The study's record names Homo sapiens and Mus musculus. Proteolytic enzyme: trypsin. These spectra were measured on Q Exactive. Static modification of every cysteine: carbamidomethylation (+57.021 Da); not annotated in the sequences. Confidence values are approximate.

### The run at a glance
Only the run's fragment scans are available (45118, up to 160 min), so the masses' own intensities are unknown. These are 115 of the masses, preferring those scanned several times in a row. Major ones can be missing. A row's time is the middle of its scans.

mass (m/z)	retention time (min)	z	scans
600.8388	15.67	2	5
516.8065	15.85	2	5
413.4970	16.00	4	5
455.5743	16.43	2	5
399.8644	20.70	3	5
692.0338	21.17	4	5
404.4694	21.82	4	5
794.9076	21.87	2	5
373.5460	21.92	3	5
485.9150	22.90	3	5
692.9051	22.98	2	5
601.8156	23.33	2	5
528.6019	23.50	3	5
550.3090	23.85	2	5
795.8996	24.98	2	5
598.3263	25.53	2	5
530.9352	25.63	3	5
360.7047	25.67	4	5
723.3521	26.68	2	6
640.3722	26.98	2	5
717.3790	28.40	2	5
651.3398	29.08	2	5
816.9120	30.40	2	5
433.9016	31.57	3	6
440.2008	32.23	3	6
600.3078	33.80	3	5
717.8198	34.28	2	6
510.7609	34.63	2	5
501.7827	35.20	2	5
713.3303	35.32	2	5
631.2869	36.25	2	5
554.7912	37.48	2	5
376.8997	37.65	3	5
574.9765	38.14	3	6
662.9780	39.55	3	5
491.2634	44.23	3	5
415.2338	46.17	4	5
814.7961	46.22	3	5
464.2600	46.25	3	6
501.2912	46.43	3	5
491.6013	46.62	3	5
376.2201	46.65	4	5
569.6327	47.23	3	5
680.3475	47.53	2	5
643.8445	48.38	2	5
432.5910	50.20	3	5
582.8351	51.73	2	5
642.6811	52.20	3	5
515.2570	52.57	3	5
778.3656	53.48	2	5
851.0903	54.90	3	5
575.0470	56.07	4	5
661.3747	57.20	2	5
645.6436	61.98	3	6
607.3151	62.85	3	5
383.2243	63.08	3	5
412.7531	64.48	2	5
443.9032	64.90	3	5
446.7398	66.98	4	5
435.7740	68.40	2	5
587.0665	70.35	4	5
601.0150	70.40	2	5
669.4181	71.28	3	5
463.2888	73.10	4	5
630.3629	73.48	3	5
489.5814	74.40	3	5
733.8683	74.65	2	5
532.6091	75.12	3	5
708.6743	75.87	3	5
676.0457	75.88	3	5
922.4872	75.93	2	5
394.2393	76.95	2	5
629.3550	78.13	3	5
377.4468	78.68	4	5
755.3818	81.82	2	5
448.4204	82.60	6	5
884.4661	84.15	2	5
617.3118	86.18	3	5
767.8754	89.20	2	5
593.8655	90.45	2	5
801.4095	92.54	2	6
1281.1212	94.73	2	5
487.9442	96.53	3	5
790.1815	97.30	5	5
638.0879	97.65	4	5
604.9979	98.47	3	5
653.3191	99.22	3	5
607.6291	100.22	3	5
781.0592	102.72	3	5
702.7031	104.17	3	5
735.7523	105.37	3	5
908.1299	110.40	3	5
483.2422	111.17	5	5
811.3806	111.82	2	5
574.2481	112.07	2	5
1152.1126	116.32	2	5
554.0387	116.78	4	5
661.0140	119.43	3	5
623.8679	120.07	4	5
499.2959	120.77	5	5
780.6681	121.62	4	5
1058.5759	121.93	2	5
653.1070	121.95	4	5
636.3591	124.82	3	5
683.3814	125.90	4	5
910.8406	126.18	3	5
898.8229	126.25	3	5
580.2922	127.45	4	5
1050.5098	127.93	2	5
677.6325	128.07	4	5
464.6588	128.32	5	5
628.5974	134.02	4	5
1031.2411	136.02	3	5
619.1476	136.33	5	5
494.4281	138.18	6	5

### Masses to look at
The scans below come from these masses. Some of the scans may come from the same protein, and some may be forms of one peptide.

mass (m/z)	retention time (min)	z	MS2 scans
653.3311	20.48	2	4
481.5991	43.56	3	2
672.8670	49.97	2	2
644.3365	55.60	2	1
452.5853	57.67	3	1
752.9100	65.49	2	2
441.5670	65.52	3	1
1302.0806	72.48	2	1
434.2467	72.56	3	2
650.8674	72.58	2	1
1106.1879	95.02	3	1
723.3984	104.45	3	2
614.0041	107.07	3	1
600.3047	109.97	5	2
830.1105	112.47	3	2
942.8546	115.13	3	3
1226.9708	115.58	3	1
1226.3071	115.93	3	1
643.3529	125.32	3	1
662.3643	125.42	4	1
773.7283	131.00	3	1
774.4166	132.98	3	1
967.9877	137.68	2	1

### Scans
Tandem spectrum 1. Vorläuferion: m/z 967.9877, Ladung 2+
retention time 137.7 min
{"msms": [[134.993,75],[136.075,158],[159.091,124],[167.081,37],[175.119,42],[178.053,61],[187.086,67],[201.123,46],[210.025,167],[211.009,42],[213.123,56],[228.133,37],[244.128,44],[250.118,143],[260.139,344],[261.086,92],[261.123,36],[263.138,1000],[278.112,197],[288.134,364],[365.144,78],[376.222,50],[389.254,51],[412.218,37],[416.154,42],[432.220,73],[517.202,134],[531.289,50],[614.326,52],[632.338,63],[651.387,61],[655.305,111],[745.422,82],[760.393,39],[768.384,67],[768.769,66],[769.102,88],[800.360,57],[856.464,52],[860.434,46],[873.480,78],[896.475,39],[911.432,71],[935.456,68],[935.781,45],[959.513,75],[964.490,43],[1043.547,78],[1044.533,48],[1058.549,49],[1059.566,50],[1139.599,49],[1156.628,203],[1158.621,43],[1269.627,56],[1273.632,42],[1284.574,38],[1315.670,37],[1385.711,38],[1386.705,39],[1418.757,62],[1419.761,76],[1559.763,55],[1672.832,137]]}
Ranked matches:
  TWNDPSVQQDIKFLPF (0.70)
From: Endoplasmic reticulum chaperone BiP (HSPA5, P11021), if the peptide is right
Peaks accounted for: 263.138 = y2, 288.134 = b2, 260.139 = a2, 1672.832 = b14, 517.202 = b4, 159.091 = Imm-W, 655.305 = internal-PSVQQD, 1419.761 = y12 13C, 1418.757 = y12, 651.387 = y5, 800.360 = b7, 1559.763 = b13, 389.254 = internal-IKF, 376.222 = y3, 416.154 = internal-WND, 1284.574 = b11, 412.218 = internal-PSVQ, 228.133 = internal-VQ

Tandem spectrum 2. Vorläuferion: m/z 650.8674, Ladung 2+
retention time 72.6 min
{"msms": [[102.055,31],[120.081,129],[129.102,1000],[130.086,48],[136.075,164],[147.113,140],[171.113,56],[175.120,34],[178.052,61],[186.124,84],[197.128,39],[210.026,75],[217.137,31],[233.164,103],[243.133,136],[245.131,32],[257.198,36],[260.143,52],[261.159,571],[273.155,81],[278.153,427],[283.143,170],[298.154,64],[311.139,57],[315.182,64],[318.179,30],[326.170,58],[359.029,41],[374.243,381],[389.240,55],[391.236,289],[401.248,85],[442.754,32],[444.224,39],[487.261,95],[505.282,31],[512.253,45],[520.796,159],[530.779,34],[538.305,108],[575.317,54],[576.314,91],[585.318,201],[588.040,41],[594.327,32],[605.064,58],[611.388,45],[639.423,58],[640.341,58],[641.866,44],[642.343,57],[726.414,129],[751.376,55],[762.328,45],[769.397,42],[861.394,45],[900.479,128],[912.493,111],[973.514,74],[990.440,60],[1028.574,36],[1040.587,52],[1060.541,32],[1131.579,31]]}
Ranked matches:
  SGKKPIDWKEL (0.99)
From: Uracil-DNA glycosylase (UNG, P13051)
Peaks accounted for: 585.318 = b10 2+, 520.796 = b9 2+, 243.133 = y2-H2O, 726.414 = b7, 900.479 = y7, 912.493 = b8, 576.314 = b10-H2O 2+, 401.248 = b4, 273.155 = b3, 326.170 = internal-PID, 640.341 = internal-PIDWK, 389.240 = y3, 575.317 = y4, 1040.587 = b9, 512.253 = internal-PIDW, 611.388 = b6, 641.866 = p-H2O 2+, 444.224 = internal-WKE, 1028.574 = y8, 102.055 = Imm-E

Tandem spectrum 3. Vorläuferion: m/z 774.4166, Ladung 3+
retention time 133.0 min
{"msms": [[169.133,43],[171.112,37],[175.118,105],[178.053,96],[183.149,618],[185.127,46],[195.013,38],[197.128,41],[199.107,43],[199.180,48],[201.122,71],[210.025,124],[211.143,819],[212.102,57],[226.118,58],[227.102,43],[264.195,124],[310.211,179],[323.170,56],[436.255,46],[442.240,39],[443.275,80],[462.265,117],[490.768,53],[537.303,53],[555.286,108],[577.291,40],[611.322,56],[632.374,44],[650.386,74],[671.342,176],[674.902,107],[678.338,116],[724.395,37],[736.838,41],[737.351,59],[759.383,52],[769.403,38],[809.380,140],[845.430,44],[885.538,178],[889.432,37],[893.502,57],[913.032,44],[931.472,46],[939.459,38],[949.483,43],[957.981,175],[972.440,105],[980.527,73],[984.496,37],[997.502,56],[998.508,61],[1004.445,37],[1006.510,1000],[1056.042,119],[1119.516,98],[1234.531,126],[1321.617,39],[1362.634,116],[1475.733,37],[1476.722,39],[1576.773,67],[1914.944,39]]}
Ranked matches:
  PLVPPQLTIKDFYMTDSISR (0.90)
From: NADH-ubiquinone oxidoreductase 75 kDa subunit, mitochondrial (NDUFS1, P28331)
Peaks accounted for: 1006.510 = y17 2+, 211.143 = b2, 183.149 = a2, 310.211 = b3, 671.342 = y17 3+, 957.981 = y16 2+, 809.380 = y7, 1234.531 = y10, 1056.042 = y18 2+, 462.265 = y4, 678.338 = y6, 1362.634 = y11, 175.118 = y1, 972.440 = y8, 1119.516 = y9, 650.386 = internal-PPQLTI, 201.122 = internal-SI, 1576.773 = y13, 226.118 = internal-PQ, 997.502 = y17-H2O 2+, 323.170 = internal-PPQ, 537.303 = internal-PPQLT, 436.255 = internal-PPQL, 845.430 = y14 2+, 632.374 = b6, 169.133 = internal-VP-CO, 197.128 = internal-VP, 577.291 = y5, 1914.944 = y16

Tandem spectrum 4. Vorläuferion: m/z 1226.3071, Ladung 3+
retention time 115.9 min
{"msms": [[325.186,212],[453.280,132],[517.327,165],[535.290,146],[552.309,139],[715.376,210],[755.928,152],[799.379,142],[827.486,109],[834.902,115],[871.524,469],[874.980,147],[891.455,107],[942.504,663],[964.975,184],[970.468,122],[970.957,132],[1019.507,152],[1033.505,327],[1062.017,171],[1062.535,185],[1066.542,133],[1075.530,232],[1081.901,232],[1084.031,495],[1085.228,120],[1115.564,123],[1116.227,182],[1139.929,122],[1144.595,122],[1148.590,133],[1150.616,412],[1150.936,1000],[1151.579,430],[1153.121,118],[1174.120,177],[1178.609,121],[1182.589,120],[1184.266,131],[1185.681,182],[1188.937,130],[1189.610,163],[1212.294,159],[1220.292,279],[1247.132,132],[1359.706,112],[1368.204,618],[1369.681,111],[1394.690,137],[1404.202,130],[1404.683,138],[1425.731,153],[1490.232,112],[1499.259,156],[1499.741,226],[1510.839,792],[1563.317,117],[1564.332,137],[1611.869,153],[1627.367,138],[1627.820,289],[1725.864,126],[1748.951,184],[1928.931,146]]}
Ranked matches:
  LNPVGAKFDPYEHEALFHTPVEGKEPGTVALVSK (0.90)
From: GrpE protein homolog 1, mitochondrial (GRPEL1, Q9HAV7)
Peaks accounted for: 1510.839 = y15, 942.504 = b9, 1368.204 = y25 2+, 1084.031 = b19 2+, 871.524 = y9, 1033.505 = b18 2+, 1220.292 = p-H2O 3+, 1075.530 = b19-NH3 2+, 325.186 = b3, 1748.951 = y17, 964.975 = b17 2+, 1185.681 = y12, 517.327 = y5, 1499.259 = y27 2+, 1611.869 = y16, 1425.731 = y26 2+, 755.928 = y15 2+, 874.980 = y17 2+, 535.290 = b6-NH3, 1928.931 = b17, 799.379 = b14 2+, 552.309 = b6, 1394.690 = b25-H2O 2+, 453.280 = internal-PVGAK, 1563.317 = y28 2+, 834.902 = b15 2+, 1359.706 = y25-NH3 2+, 1490.232 = y27-H2O 2+, 827.486 = b8, 891.455 = b16 2+

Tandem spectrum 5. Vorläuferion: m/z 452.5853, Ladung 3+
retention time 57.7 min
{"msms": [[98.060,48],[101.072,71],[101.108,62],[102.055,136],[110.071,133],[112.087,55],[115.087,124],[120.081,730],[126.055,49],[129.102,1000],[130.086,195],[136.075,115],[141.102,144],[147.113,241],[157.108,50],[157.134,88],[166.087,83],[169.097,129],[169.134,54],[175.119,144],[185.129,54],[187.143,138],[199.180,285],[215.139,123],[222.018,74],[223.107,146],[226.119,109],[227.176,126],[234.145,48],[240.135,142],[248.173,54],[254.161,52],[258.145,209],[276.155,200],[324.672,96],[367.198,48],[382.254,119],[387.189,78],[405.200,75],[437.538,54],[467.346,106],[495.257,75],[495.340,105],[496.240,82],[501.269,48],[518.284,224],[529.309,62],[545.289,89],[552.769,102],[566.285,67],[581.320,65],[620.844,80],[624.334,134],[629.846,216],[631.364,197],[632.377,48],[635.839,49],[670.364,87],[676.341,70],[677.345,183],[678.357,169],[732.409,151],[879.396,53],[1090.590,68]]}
Ranked matches:
  PPATEKTLLEEK (0.99)
From: GrpE protein homolog 1, mitochondrial (GRPEL1, Q9HAV7)
Peaks accounted for: 129.102 = y1-H2O, 147.113 = y1, 518.284 = y4, 629.846 = y11 2+, 258.145 = y2-H2O, 276.155 = y2, 631.364 = y5, 130.086 = y1-NH3, 732.409 = y6, 102.055 = Imm-E, 624.334 = b6, 496.240 = b5, 620.844 = y11-H2O 2+, 387.189 = y3-H2O, 405.200 = y3, 1090.590 = y9, 581.320 = y10 2+, 101.108 = Imm-K, 367.198 = b4

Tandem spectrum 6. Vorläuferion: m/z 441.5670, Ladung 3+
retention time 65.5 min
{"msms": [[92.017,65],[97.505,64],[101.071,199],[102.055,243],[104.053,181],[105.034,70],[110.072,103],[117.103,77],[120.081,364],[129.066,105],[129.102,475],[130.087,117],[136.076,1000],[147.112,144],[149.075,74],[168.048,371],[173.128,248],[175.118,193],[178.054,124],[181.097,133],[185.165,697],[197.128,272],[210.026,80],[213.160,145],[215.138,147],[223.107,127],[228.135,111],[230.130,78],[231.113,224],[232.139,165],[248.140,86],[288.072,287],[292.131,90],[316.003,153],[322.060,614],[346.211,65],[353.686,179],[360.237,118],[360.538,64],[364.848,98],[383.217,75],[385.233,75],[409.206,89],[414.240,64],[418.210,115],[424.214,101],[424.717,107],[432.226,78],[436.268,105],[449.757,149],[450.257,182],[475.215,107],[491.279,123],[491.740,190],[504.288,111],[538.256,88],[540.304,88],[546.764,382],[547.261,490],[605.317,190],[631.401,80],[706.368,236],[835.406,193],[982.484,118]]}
Ranked matches:
  LVQFETNMKGR (0.99)
From: Mitochondrial amidoxime reducing component 2 (MTARC2, Q969Z3)
Peaks accounted for: 185.165 = a2, 547.261 = y9-NH3 2+, 546.764 = y9-H2O 2+, 120.081 = Imm-F, 102.055 = Imm-E, 706.368 = y6, 101.071 = Imm-Q, 175.118 = y1, 835.406 = y7, 491.740 = y8 2+, 605.317 = y5, 104.053 = Imm-M, 353.686 = y6 2+, 232.139 = y2, 213.160 = b2, 491.279 = y4, 360.237 = y3, 982.484 = y8, 418.210 = y7 2+, 409.206 = y7-H2O 2+

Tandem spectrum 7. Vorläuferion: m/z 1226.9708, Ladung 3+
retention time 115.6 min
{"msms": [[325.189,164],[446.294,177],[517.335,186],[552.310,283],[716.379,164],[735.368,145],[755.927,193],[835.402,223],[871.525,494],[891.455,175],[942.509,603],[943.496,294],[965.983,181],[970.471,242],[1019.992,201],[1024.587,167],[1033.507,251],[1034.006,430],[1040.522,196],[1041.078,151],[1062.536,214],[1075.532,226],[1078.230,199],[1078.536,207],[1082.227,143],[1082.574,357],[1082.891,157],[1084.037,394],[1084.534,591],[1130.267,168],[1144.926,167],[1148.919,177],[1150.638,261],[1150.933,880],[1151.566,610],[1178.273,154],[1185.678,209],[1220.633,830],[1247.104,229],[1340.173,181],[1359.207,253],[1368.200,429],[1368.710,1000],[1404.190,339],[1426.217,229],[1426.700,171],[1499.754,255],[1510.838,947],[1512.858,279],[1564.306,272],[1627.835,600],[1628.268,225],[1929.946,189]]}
Ranked matches:
  LNPVGAKFDPYEHEALFHTPVEGKEPGTVALVSK isolated at M+2 (0.60)
  LN[Deamidated]PVGAKFDPYEHEALFHTPVEGKEPGTVALVSK isolated at M+1 (0.30)
From: GrpE protein homolog 1, mitochondrial (GRPEL1, Q9HAV7)
Peaks accounted for (first sequence): 1368.710 = y25 2+ 13C, 1510.838 = y15, 1220.633 = p-NH3 3+, 942.509 = b9, 1084.534 = b19 2+ 13C, 871.525 = y9, 1034.006 = b18 2+ 13C, 1368.200 = y25 2+, 1084.037 = b19 2+, 552.310 = b6, 1359.207 = y25-H2O 2+, 1033.507 = b18 2+, 1075.532 = b19-NH3 2+, 1185.678 = y12, 755.927 = y15 2+, 517.335 = y5, 446.294 = y4, 891.455 = b16 2+, 325.189 = b3

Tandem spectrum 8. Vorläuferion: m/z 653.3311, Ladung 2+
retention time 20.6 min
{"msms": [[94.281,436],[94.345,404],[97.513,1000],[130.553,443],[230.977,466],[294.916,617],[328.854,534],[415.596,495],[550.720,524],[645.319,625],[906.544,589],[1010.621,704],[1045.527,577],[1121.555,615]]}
Ranked matches:
  ALCYIHRMNK (0.60)
From: General transcription factor IIH subunit 3 (GTF2H3, Q13889), if the peptide is right
Peaks accounted for: 1121.555 = y8, 1045.527 = b8

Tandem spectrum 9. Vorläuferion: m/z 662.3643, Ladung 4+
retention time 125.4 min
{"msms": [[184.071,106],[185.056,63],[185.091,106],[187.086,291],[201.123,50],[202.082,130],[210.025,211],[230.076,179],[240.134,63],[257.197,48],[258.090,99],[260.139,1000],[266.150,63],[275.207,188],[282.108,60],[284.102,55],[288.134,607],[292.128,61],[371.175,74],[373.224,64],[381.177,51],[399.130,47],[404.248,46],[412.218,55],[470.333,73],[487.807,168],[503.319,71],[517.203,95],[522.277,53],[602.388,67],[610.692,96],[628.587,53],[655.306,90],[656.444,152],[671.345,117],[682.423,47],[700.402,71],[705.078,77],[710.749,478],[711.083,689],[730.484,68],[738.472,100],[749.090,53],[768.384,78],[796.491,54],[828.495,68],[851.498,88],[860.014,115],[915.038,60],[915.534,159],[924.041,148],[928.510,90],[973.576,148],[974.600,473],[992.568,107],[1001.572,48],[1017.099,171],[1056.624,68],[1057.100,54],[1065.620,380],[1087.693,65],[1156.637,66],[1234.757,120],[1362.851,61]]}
Ranked matches:
  TWNDPSVQQDIKFLPFKVVEKK (0.99)
From: Endoplasmic reticulum chaperone BiP (HSPA5, P11021)
Peaks accounted for: 260.139 = a2, 711.083 = y18 3+ 13C, 288.134 = b2, 710.749 = y18 3+, 974.600 = y8, 1065.620 = y18 2+, 275.207 = y2, 230.076 = internal-ND, 1017.099 = y17 2+, 487.807 = y8 2+, 915.534 = y15-NH3 2+, 924.041 = y15 2+, 973.576 = y16 2+, 202.082 = internal-ND-CO, 1234.757 = y10, 860.014 = y14 2+, 185.091 = internal-PS, 738.472 = y12 2+, 517.203 = b4, 655.306 = internal-PSVQQD, 851.498 = y14-NH3 2+, 503.319 = y4, 700.402 = internal-PFKVVE, 1056.624 = y18-H2O 2+, 730.484 = y6, 602.388 = y5, 1087.693 = y9, 373.224 = internal-PFK, 1362.851 = y11, 915.038 = y15-H2O 2+, 412.218 = internal-PSVQ, 1057.100 = y18-NH3 2+, 749.090 = y19 3+, 257.197 = y2-H2O, 404.248 = y3

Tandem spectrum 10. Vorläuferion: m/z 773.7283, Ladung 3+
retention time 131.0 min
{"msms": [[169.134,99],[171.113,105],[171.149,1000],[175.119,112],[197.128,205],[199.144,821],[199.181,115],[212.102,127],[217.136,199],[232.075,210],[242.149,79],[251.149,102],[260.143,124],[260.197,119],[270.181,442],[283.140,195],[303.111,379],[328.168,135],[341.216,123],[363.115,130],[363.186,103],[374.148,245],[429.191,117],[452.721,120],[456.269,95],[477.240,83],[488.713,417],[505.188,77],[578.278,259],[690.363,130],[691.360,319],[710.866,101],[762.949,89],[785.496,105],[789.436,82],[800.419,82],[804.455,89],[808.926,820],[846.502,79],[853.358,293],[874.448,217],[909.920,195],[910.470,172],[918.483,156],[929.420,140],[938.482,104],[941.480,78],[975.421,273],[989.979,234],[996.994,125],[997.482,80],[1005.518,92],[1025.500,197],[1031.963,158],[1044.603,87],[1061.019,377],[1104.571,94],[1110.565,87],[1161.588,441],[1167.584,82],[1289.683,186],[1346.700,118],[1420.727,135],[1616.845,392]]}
Ranked matches:
  VVAACAMPVMKGWNILTNSEK (0.99)
From: NADH-ubiquinone oxidoreductase 75 kDa subunit, mitochondrial (NDUFS1, P28331)
Peaks accounted for: 171.149 = a2, 199.144 = b2, 808.926 = y14 2+, 270.181 = b3, 1161.588 = y10, 1616.845 = y14, 303.111 = internal-AAC, 1061.019 = y19 2+, 691.360 = y6, 578.278 = y5, 374.148 = internal-AACA, 989.979 = y17 2+, 874.448 = y15 2+, 232.075 = internal-AC, 197.128 = internal-PV, 1025.500 = y18 2+, 1289.683 = y11, 918.483 = y8, 328.168 = internal-MPV, 1420.727 = y12, 363.115 = internal-CAM, 260.143 = internal-MK, 341.216 = b4, 171.113 = internal-VA, 363.186 = y3, 710.866 = y12 2+, 169.134 = internal-PV-CO, 1104.571 = y9, 800.419 = y14-NH3 2+, 242.149 = internal-VAA

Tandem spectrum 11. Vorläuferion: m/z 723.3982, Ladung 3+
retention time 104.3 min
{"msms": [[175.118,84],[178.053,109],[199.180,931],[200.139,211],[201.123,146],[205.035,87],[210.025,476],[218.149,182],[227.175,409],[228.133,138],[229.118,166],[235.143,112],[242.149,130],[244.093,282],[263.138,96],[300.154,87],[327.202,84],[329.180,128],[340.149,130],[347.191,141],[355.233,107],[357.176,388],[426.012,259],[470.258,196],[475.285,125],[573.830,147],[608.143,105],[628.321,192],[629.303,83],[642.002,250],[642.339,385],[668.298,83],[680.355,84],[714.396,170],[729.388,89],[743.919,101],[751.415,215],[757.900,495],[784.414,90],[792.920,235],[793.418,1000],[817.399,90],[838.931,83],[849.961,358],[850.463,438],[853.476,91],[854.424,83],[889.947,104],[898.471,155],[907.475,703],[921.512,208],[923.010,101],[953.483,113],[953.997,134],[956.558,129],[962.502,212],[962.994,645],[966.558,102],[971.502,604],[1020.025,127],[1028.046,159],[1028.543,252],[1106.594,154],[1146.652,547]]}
Ranked matches:
  ILQDIASGSHPFSQVLKEAK (0.99)
From: NADH-ubiquinone oxidoreductase 75 kDa subunit, mitochondrial (NDUFS1, P28331)
Peaks accounted for: 793.418 = y15 2+, 199.180 = a2, 907.475 = y17 2+, 962.994 = y18-NH3 2+, 971.502 = y18 2+, 1146.652 = y10, 757.900 = y14 2+, 850.463 = y16 2+ 13C, 227.175 = b2, 357.176 = internal-LQD, 849.961 = y16 2+, 244.093 = internal-QD, 1028.543 = y19 2+ 13C, 962.502 = y18-H2O 2+, 200.139 = y2-H2O, 470.258 = b4, 218.149 = y2, 229.118 = internal-DI, 1028.046 = y19 2+, 898.471 = y17-H2O 2+, 573.830 = y10 2+, 201.123 = y2-NH3, 347.191 = y3, 228.133 = internal-QV, 242.149 = internal-LQ, 329.180 = y3-H2O, 475.285 = y4, 355.233 = b3, 784.414 = y15-H2O 2+, 300.154 = internal-DIA, 838.931 = b16-NH3 2+

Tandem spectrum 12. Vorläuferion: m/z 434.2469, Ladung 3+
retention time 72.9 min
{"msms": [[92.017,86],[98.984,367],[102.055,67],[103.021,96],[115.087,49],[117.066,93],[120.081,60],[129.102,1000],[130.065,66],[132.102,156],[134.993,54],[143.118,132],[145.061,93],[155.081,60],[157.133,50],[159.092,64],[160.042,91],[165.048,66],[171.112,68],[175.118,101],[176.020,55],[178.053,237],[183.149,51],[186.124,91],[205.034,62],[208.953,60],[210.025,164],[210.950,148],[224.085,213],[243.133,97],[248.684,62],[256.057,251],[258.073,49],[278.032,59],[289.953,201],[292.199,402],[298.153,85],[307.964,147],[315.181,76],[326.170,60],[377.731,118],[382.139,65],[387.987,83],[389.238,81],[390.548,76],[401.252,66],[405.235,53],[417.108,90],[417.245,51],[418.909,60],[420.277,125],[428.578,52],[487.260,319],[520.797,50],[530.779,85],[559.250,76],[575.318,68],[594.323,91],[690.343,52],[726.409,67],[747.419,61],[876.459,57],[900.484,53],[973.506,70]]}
Same neutral mass as scan 2, at another charge and at about the same time. The peaks in common include that scan's b4, b7, b9 2+, y3, y4 and y7.
Ranked matches:
  SGKKPIDWKEL (0.90)
From: Uracil-DNA glycosylase (UNG, P13051)
Peaks accounted for: 132.102 = y1, 243.133 = y2-H2O, 145.061 = b2, 117.066 = a2, 389.238 = y3, 575.318 = y4, 102.055 = Imm-E, 726.409 = b7, 401.252 = b4, 159.092 = Imm-W, 405.235 = y10 3+, 900.484 = y7, 690.343 = y5, 428.578 = p-NH3 3+, 520.797 = b9 2+

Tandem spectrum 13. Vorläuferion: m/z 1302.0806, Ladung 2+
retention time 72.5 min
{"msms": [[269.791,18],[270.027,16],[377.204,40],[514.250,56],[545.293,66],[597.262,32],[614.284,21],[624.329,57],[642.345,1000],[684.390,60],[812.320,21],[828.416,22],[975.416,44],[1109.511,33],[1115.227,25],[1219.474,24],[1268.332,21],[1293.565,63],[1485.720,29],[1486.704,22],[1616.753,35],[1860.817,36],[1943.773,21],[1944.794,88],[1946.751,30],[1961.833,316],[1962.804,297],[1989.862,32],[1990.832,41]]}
Ranked matches:
  NSGQNLEEDMGQSEQKADPPATEK (0.90)
From: GrpE protein homolog 1, mitochondrial (GRPEL1, Q9HAV7)
Peaks accounted for: 642.345 = y6, 1961.833 = b18, 1944.794 = b18-NH3, 545.293 = y5, 1293.565 = p-NH3 2+, 624.329 = y6-H2O, 377.204 = y3, 1860.817 = y17, 1616.753 = y15, 597.262 = b6-NH3, 1989.862 = y18, 1485.720 = y14, 828.416 = y8, 1943.773 = b18-H2O, 614.284 = b6

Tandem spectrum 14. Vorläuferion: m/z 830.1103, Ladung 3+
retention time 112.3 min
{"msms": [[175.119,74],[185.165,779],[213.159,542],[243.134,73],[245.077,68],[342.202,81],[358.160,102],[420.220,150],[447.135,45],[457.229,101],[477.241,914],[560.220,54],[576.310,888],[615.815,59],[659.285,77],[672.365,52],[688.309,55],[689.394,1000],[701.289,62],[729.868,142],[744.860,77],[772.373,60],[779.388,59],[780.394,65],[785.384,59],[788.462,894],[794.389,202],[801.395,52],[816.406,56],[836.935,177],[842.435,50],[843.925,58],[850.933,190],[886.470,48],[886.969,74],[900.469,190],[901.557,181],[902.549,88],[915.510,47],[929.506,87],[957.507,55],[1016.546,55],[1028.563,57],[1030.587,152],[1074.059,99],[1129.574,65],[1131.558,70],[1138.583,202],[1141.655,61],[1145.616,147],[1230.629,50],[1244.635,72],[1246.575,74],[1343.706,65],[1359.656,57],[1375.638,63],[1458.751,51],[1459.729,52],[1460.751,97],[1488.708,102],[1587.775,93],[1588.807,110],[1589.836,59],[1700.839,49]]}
Ranked matches:
  VLEDSDLKKSDIDEIVLVGGSTR (0.99)
From: Endoplasmic reticulum chaperone BiP (HSPA5, P11021)
Peaks accounted for: 689.394 = y7, 477.241 = y5, 788.462 = y8, 576.310 = y6, 185.165 = a2, 213.159 = b2, 794.389 = b14 2+, 1138.583 = y21 2+, 900.469 = b8, 850.933 = b15 2+, 1030.587 = y10, 420.220 = y4, 1145.616 = y11, 729.868 = b13 2+, 358.160 = internal-LED, 457.229 = b4, 1074.059 = y20 2+, 1460.751 = y14, 1587.775 = b14, 342.202 = b3, 659.285 = b6, 175.119 = y1, 243.134 = internal-LE, 245.077 = internal-ED, 1343.706 = b12, 1129.574 = y21-H2O 2+, 772.373 = b7, 615.815 = b11 2+, 785.384 = b14-H2O 2+, 1028.563 = b9, 1016.546 = y19 2+, 1230.629 = b11, 447.135 = internal-EDSD

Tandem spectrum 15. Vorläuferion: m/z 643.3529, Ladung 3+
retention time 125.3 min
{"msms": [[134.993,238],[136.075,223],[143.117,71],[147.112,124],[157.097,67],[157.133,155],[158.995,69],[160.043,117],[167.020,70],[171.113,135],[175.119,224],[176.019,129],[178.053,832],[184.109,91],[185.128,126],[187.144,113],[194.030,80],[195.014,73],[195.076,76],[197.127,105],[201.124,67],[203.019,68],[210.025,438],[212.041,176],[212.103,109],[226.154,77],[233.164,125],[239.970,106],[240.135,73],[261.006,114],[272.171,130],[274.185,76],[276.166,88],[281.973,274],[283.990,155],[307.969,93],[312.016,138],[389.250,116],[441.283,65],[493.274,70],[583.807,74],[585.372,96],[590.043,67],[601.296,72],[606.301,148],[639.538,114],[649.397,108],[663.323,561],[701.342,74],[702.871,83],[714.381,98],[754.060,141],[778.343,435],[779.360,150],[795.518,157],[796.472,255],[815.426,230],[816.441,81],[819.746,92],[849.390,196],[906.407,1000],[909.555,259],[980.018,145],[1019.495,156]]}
Ranked matches:
  NPPKVLFLLGADGGCITR (0.99)
From: NADH-ubiquinone oxidoreductase 75 kDa subunit, mitochondrial (NDUFS1, P28331)
Peaks accounted for: 906.407 = y9, 663.323 = y6, 778.343 = y7, 909.555 = b8, 796.472 = b7, 175.119 = y1, 849.390 = y8, 1019.495 = y10, 606.301 = y5, 389.250 = y3, 212.103 = b2, 649.397 = b6, 585.372 = internal-PKVLF, 184.109 = a2, 276.166 = y2, 195.076 = b2-NH3

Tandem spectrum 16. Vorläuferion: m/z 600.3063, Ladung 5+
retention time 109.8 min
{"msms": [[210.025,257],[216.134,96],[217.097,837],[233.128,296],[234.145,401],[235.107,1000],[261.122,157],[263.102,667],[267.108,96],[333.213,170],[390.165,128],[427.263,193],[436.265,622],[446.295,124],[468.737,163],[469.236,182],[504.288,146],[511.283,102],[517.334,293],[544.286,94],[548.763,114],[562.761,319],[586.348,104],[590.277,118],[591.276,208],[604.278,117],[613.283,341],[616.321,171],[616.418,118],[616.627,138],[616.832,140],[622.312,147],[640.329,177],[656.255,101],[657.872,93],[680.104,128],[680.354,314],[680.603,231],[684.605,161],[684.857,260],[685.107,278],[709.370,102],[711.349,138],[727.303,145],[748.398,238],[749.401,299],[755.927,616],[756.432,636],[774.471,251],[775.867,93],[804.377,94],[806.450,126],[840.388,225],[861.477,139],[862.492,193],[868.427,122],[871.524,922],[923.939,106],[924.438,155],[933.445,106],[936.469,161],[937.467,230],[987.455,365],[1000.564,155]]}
Against scan 4, this peptide measures about 679.40 Da lighter. Recurring here: scan 4's y5, y9 and y15 2+. Moved by the same mass: scan 4's b9 to 263.102 (b2 here).
Ranked matches:
  FDPYEHEALFHTPVEGKEPGTVALVSK (0.90)
From: GrpE protein homolog 1, mitochondrial (GRPEL1, Q9HAV7)
Peaks accounted for: 235.107 = a2, 871.524 = y9, 263.102 = b2, 756.432 = y15 2+ 13C, 436.265 = y9 2+, 755.927 = y15 2+, 234.145 = y2, 517.334 = y5, 774.471 = y8, 427.263 = y9-H2O 2+, 640.329 = internal-PVEGKE, 333.213 = y3, 1000.564 = y10, 504.288 = y15 3+, 727.303 = internal-PYEHEA, 390.165 = internal-PYE, 806.450 = y16 2+, 446.295 = y4, 511.283 = internal-PVEGK, 216.134 = y2-H2O, 657.872 = y13 2+

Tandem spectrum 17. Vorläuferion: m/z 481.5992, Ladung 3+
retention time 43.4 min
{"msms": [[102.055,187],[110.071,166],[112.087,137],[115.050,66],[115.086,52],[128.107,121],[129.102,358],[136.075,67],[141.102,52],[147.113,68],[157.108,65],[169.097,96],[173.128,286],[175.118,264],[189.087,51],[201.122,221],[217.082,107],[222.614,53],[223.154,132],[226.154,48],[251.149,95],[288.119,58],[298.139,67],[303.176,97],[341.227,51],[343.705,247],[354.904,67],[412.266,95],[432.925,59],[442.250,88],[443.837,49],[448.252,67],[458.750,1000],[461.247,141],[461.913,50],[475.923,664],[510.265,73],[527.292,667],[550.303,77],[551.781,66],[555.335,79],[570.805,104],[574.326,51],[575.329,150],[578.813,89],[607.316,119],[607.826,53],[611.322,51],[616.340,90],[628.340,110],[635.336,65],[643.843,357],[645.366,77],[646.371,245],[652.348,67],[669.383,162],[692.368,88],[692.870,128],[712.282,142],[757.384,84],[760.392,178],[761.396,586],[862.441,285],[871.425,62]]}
Ranked matches:
  RALADTENLRQR (0.99)
From: GrpE protein homolog 1, mitochondrial (GRPEL1, Q9HAV7)
Peaks accounted for: 458.750 = y7 2+, 527.292 = b5, 475.923 = p-NH3 3+, 643.843 = y11 2+, 175.118 = y1, 343.705 = y5 2+, 102.055 = Imm-E, 669.383 = y5-NH3, 112.087 = Imm-R-NH3, 628.340 = b6, 217.082 = internal-DT, 570.805 = b10 2+, 303.176 = y2, 412.266 = b4, 442.250 = y3-NH3, 757.384 = b7, 555.335 = y4-NH3, 510.265 = b5-NH3, 551.781 = y9 2+, 157.108 = y1-H2O, 871.425 = b8, 288.119 = internal-ADT, 341.227 = b3, 189.087 = internal-DT-CO
Another precursor seems to contribute: VTDALNATR (2+, m/z 480.76): 201.122 = b2, 461.247 = y4, 574.326 = y5, 645.366 = y6, 760.392 = y7

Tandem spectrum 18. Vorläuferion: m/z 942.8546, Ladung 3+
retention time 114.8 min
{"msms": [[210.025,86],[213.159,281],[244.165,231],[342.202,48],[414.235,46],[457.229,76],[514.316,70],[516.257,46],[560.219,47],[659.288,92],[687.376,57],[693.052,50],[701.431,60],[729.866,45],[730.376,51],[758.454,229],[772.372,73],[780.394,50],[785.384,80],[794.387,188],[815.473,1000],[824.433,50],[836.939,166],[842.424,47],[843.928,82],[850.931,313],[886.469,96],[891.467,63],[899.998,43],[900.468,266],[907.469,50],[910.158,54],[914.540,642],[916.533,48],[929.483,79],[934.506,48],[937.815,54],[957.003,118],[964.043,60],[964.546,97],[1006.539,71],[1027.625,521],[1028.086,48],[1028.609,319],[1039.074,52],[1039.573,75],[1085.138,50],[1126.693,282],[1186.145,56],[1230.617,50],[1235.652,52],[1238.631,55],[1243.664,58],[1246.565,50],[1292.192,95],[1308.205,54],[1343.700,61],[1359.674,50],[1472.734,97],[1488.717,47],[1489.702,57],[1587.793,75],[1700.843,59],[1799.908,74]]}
Against scan 14, this peptide measures about 338.23 Da heavier. Shared peaks include that scan's b6, b7, b8, b11, b12, b13 2+, b14 2+ and b15 2+. Shifted by that mass: scan 14's y4 to 758.454 (y7 here), y5 to 815.473 (y8 here), y6 to 914.540 (y9 here), y7 to 1027.625 (y10 here), y8 to 1126.693 (y11 here).
Ranked matches:
  VLEDSDLKKSDIDEIVLVGGSTRIPK (0.99)
From: Endoplasmic reticulum chaperone BiP (HSPA5, P11021)
Peaks accounted for: 815.473 = y8, 914.540 = y9, 1027.625 = y10, 850.931 = b15 2+, 1126.693 = y11, 213.159 = b2, 900.468 = b8, 244.165 = y2, 758.454 = y7, 794.387 = b14 2+, 957.003 = b17 2+, 964.546 = y18 2+ 13C, 1292.192 = b24 2+, 659.288 = b6, 785.384 = b14-H2O 2+, 457.229 = b4, 1799.908 = b16, 772.372 = b7, 1006.539 = b18 2+, 514.316 = y10 2+, 891.467 = b16-H2O 2+, 1343.700 = b12, 701.431 = y6, 964.043 = y18 2+, 1700.843 = b15, 1235.652 = b23 2+, 1230.617 = b11, 342.202 = b3, 1028.086 = y19 2+, 842.424 = b15-NH3 2+, 729.866 = b13 2+, 899.998 = y17 2+

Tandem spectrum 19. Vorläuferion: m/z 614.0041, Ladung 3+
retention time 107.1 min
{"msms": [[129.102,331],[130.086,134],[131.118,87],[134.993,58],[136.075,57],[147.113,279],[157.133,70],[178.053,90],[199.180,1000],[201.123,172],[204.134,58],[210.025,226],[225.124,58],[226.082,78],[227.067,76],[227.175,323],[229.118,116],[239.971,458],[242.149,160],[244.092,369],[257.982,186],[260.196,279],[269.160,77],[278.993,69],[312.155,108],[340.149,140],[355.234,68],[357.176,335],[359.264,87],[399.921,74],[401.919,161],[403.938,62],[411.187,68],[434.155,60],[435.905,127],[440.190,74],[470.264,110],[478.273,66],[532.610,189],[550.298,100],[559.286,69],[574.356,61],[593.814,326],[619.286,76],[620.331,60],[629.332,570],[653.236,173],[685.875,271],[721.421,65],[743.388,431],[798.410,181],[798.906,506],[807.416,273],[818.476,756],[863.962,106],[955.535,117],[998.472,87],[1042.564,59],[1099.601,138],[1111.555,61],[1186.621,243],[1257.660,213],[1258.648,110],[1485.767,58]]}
Relative to scan 11, the neutral mass is about 328.18 Da lighter. Recurring here: that scan's b2, b3 and b4. Moved by the same mass, divided by the ion's charge: scan 11's y10 to 818.476 (y7 here), y14 2+ to 593.814 (y11 2+ here), y15 2+ to 629.332 (y12 2+ here), y16 2+ to 685.875 (y13 2+ here), y17 2+ to 743.388 (y14 2+ here).
Ranked matches:
  ILQDIASGSHPFSQVLK (0.99)
From: NADH-ubiquinone oxidoreductase 75 kDa subunit, mitochondrial (NDUFS1, P28331)
Peaks accounted for: 199.180 = a2, 818.476 = y7, 629.332 = y12 2+, 798.906 = y15-NH3 2+, 743.388 = y14 2+, 244.092 = internal-QD, 357.176 = internal-LQD, 129.102 = y1-H2O, 593.814 = y11 2+, 227.175 = b2, 260.196 = y2, 147.113 = y1, 807.416 = y15 2+, 685.875 = y13 2+, 1186.621 = y11, 1257.660 = y12, 798.410 = y15-H2O 2+, 201.123 = internal-DI-CO, 242.149 = internal-LQ, 130.086 = y1-NH3, 955.535 = y8, 229.118 = internal-DI, 470.264 = b4, 863.962 = y16 2+, 550.298 = y10 2+, 359.264 = y3, 559.286 = internal-PFSQV, 355.234 = b3, 478.273 = y8 2+, 721.421 = y6, 574.356 = y5, 620.331 = y12-H2O 2+, 1042.564 = y9, 1485.767 = y14

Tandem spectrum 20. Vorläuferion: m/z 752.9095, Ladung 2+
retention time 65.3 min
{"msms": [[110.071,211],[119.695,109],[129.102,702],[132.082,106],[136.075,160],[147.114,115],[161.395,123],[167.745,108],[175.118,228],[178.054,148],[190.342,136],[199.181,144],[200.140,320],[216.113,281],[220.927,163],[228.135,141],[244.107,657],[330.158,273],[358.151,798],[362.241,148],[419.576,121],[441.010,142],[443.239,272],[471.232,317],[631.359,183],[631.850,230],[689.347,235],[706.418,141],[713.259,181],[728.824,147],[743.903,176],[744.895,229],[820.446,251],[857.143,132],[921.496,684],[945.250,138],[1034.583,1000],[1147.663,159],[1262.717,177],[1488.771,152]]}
Ranked matches:
  GWNILTNSEKSKK (0.99)
From: NADH-ubiquinone oxidoreductase 75 kDa subunit, mitochondrial (NDUFS1, P28331)
Peaks accounted for: 1034.583 = y9, 358.151 = b3, 129.102 = y1-H2O, 921.496 = y8, 244.107 = b2, 200.140 = internal-NI-CO, 471.232 = b4, 216.113 = a2, 330.158 = a3, 443.239 = a4, 820.446 = y7, 631.359 = y11 2+, 743.903 = p-H2O 2+, 1147.663 = y10, 362.241 = y3, 228.135 = internal-NI, 706.418 = y6, 147.114 = y1

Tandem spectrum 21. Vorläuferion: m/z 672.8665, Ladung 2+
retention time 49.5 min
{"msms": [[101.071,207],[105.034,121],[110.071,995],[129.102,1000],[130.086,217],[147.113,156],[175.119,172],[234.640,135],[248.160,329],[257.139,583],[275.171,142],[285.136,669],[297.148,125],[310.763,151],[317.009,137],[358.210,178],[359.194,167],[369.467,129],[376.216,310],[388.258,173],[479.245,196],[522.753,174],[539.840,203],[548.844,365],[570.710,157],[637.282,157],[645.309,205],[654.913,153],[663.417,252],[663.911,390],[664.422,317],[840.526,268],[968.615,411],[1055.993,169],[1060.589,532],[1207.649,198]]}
Ranked matches:
  HFSKTNELLQK (0.99)
From: Uracil-DNA glycosylase (UNG, P13051)
Peaks accounted for: 129.102 = y1-H2O, 110.071 = Imm-H, 285.136 = b2, 257.139 = a2, 1060.589 = y9, 130.086 = y1-NH3, 101.071 = Imm-Q, 1207.649 = y10, 479.245 = b8 2+, 388.258 = y3, 147.113 = y1, 275.171 = y2

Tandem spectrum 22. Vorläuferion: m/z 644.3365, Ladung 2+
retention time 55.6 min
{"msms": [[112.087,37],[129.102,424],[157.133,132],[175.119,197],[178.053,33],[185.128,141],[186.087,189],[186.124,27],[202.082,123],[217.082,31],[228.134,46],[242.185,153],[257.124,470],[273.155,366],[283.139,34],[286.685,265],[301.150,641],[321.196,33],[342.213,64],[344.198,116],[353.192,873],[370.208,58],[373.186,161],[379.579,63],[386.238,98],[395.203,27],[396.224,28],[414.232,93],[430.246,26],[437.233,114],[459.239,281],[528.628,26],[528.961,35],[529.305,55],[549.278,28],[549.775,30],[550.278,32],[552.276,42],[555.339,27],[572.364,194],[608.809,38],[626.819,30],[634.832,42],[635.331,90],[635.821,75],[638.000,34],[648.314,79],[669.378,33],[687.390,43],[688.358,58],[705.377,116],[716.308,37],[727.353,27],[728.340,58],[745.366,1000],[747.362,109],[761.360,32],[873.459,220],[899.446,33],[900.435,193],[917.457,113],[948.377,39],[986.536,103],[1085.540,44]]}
Ranked matches:
  ALADTEN[Deamidated]LRQR (0.85)
From: GrpE protein homolog 1, mitochondrial (GRPEL1, Q9HAV7)
Peaks accounted for: 459.239 = y7 2+, 175.119 = y1, 572.364 = y4, 185.128 = b2, 157.133 = a2, 344.198 = y5 2+, 635.331 = p-H2O 2+, 635.821 = p-NH3 2+, 1085.540 = y9-H2O, 687.390 = y5, 552.276 = y9 2+, 608.809 = y10 2+, 112.087 = Imm-R-NH3, 716.308 = b7, 555.339 = y4-NH3
Another precursor seems to contribute: ANAIPDGPRGYR (2+, m/z 643.83): 186.087 = b2, 257.124 = b3, 370.208 = b4, 395.203 = y3, 705.377 = y6, 917.457 = y8

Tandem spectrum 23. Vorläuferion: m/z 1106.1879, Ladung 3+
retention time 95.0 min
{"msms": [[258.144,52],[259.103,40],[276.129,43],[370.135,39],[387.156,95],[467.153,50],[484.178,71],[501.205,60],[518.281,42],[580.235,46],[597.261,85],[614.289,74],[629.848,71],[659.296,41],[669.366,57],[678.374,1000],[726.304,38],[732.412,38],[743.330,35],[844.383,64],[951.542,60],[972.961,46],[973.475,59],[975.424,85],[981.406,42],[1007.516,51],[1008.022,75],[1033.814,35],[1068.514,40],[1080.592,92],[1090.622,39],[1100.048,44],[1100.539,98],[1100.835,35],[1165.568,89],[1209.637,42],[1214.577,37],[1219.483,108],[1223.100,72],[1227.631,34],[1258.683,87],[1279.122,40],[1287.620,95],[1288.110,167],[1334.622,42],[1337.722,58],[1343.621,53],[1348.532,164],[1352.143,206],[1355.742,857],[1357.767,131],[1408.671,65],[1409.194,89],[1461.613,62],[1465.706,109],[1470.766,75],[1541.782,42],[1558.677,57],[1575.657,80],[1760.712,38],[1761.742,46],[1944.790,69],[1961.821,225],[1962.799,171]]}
Compared with scan 13, the neutral mass is about 713.40 Da heavier. Shared peaks include that scan's b6 and b18. Moved by the same mass: that scan's y5 to 1258.683 (y11 here), y6 to 1355.742 (y12 here), y8 to 1541.782 (y14 here).
Ranked matches:
  NSGQNLEEDMGQSEQKADPPATEKTLLEEK (0.99)
From: GrpE protein homolog 1, mitochondrial (GRPEL1, Q9HAV7)
Peaks accounted for: 678.374 = y12 2+, 1355.742 = y12, 1961.821 = b18, 1352.143 = y24 2+, 1288.110 = y23 2+ 13C, 1465.706 = y26 2+, 387.156 = b4, 1287.620 = y23 2+, 1165.568 = y21 2+, 1258.683 = y11, 597.261 = b6-NH3, 1470.766 = y13, 1008.022 = y18 2+ 13C, 614.289 = b6, 1223.100 = y22 2+, 629.848 = y11 2+, 484.178 = b5-NH3, 1944.790 = b18-NH3, 1408.671 = y25 2+, 501.205 = b5, 1337.722 = y12-H2O, 669.366 = y12-H2O 2+, 258.144 = y2-H2O, 1007.516 = y18 2+, 1100.048 = y20 2+, 1541.782 = y14, 981.406 = b18 2+, 518.281 = y4, 259.103 = b3, 370.135 = b4-NH3, 732.412 = y6, 726.304 = b7-NH3, 1214.577 = y22-NH3 2+, 743.330 = b7

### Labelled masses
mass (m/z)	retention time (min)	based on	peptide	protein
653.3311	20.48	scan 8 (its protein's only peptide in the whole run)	ALCYIHRMNK (uncertain)	GTF2H3, if the peptide is right (rests on one peptide)
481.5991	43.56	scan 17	RALADTENLRQR	GRPEL1
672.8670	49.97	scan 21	HFSKTNELLQK	UNG
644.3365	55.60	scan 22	ALADTEN[Deamidated]LRQR	GRPEL1
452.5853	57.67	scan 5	PPATEKTLLEEK	GRPEL1
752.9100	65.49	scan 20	GWNILTNSEKSKK	NDUFS1
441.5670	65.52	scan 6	LVQFETNMKGR	MTARC2
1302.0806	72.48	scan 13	NSGQNLEEDMGQSEQKADPPATEK	GRPEL1
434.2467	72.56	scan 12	SGKKPIDWKEL	UNG
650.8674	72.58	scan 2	SGKKPIDWKEL	UNG
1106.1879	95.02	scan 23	NSGQNLEEDMGQSEQKADPPATEKTLLEEK	GRPEL1
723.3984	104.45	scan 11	ILQDIASGSHPFSQVLKEAK	NDUFS1
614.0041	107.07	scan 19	ILQDIASGSHPFSQVLK	NDUFS1
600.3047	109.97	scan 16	FDPYEHEALFHTPVEGKEPGTVALVSK	GRPEL1
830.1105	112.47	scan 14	VLEDSDLKKSDIDEIVLVGGSTR	HSPA5
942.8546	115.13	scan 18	VLEDSDLKKSDIDEIVLVGGSTRIPK	HSPA5
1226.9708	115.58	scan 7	LNPVGAKFDPYEHEALFHTPVEGKEPGTVALVSK isolated at M+2 (uncertain)	GRPEL1
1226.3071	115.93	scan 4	LNPVGAKFDPYEHEALFHTPVEGKEPGTVALVSK	GRPEL1
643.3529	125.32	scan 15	NPPKVLFLLGADGGCITR	NDUFS1
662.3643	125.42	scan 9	TWNDPSVQQDIKFLPFKVVEKK	HSPA5
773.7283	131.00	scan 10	VVAACAMPVMKGWNILTNSEK	NDUFS1
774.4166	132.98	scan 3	PLVPPQLTIKDFYMTDSISR	NDUFS1
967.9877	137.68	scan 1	TWNDPSVQQDIKFLPF (uncertain)	HSPA5, if the peptide is right

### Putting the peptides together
- Scans 2, 12 and 21: 2 peptides of Uracil-DNA glycosylase (UNG, P13051). These scans cover residues 292-313 of its 313 residues.
- Scans 3, 10, 11, 15, 19 and 20: 6 peptides of NADH-ubiquinone oxidoreductase 75 kDa subunit, mitochondrial (NDUFS1, P28331). These scans cover residues 88-111, 451-470, 540-557 and 683-702 of its 727 residues.
- Scans 4, 5, 7, 13, 16, 17, 22 and 23: 7 peptides of GrpE protein homolog 1, mitochondrial (GRPEL1, Q9HAV7). These scans cover residues 35-64, 80-91 and 163-196 of its 217 residues.
- Scans 9, 14 and 18: 3 peptides of Endoplasmic reticulum chaperone BiP (HSPA5, P11021). These scans cover residues 102-123 and 345-370 of its 654 residues. Scan 1 may belong here too.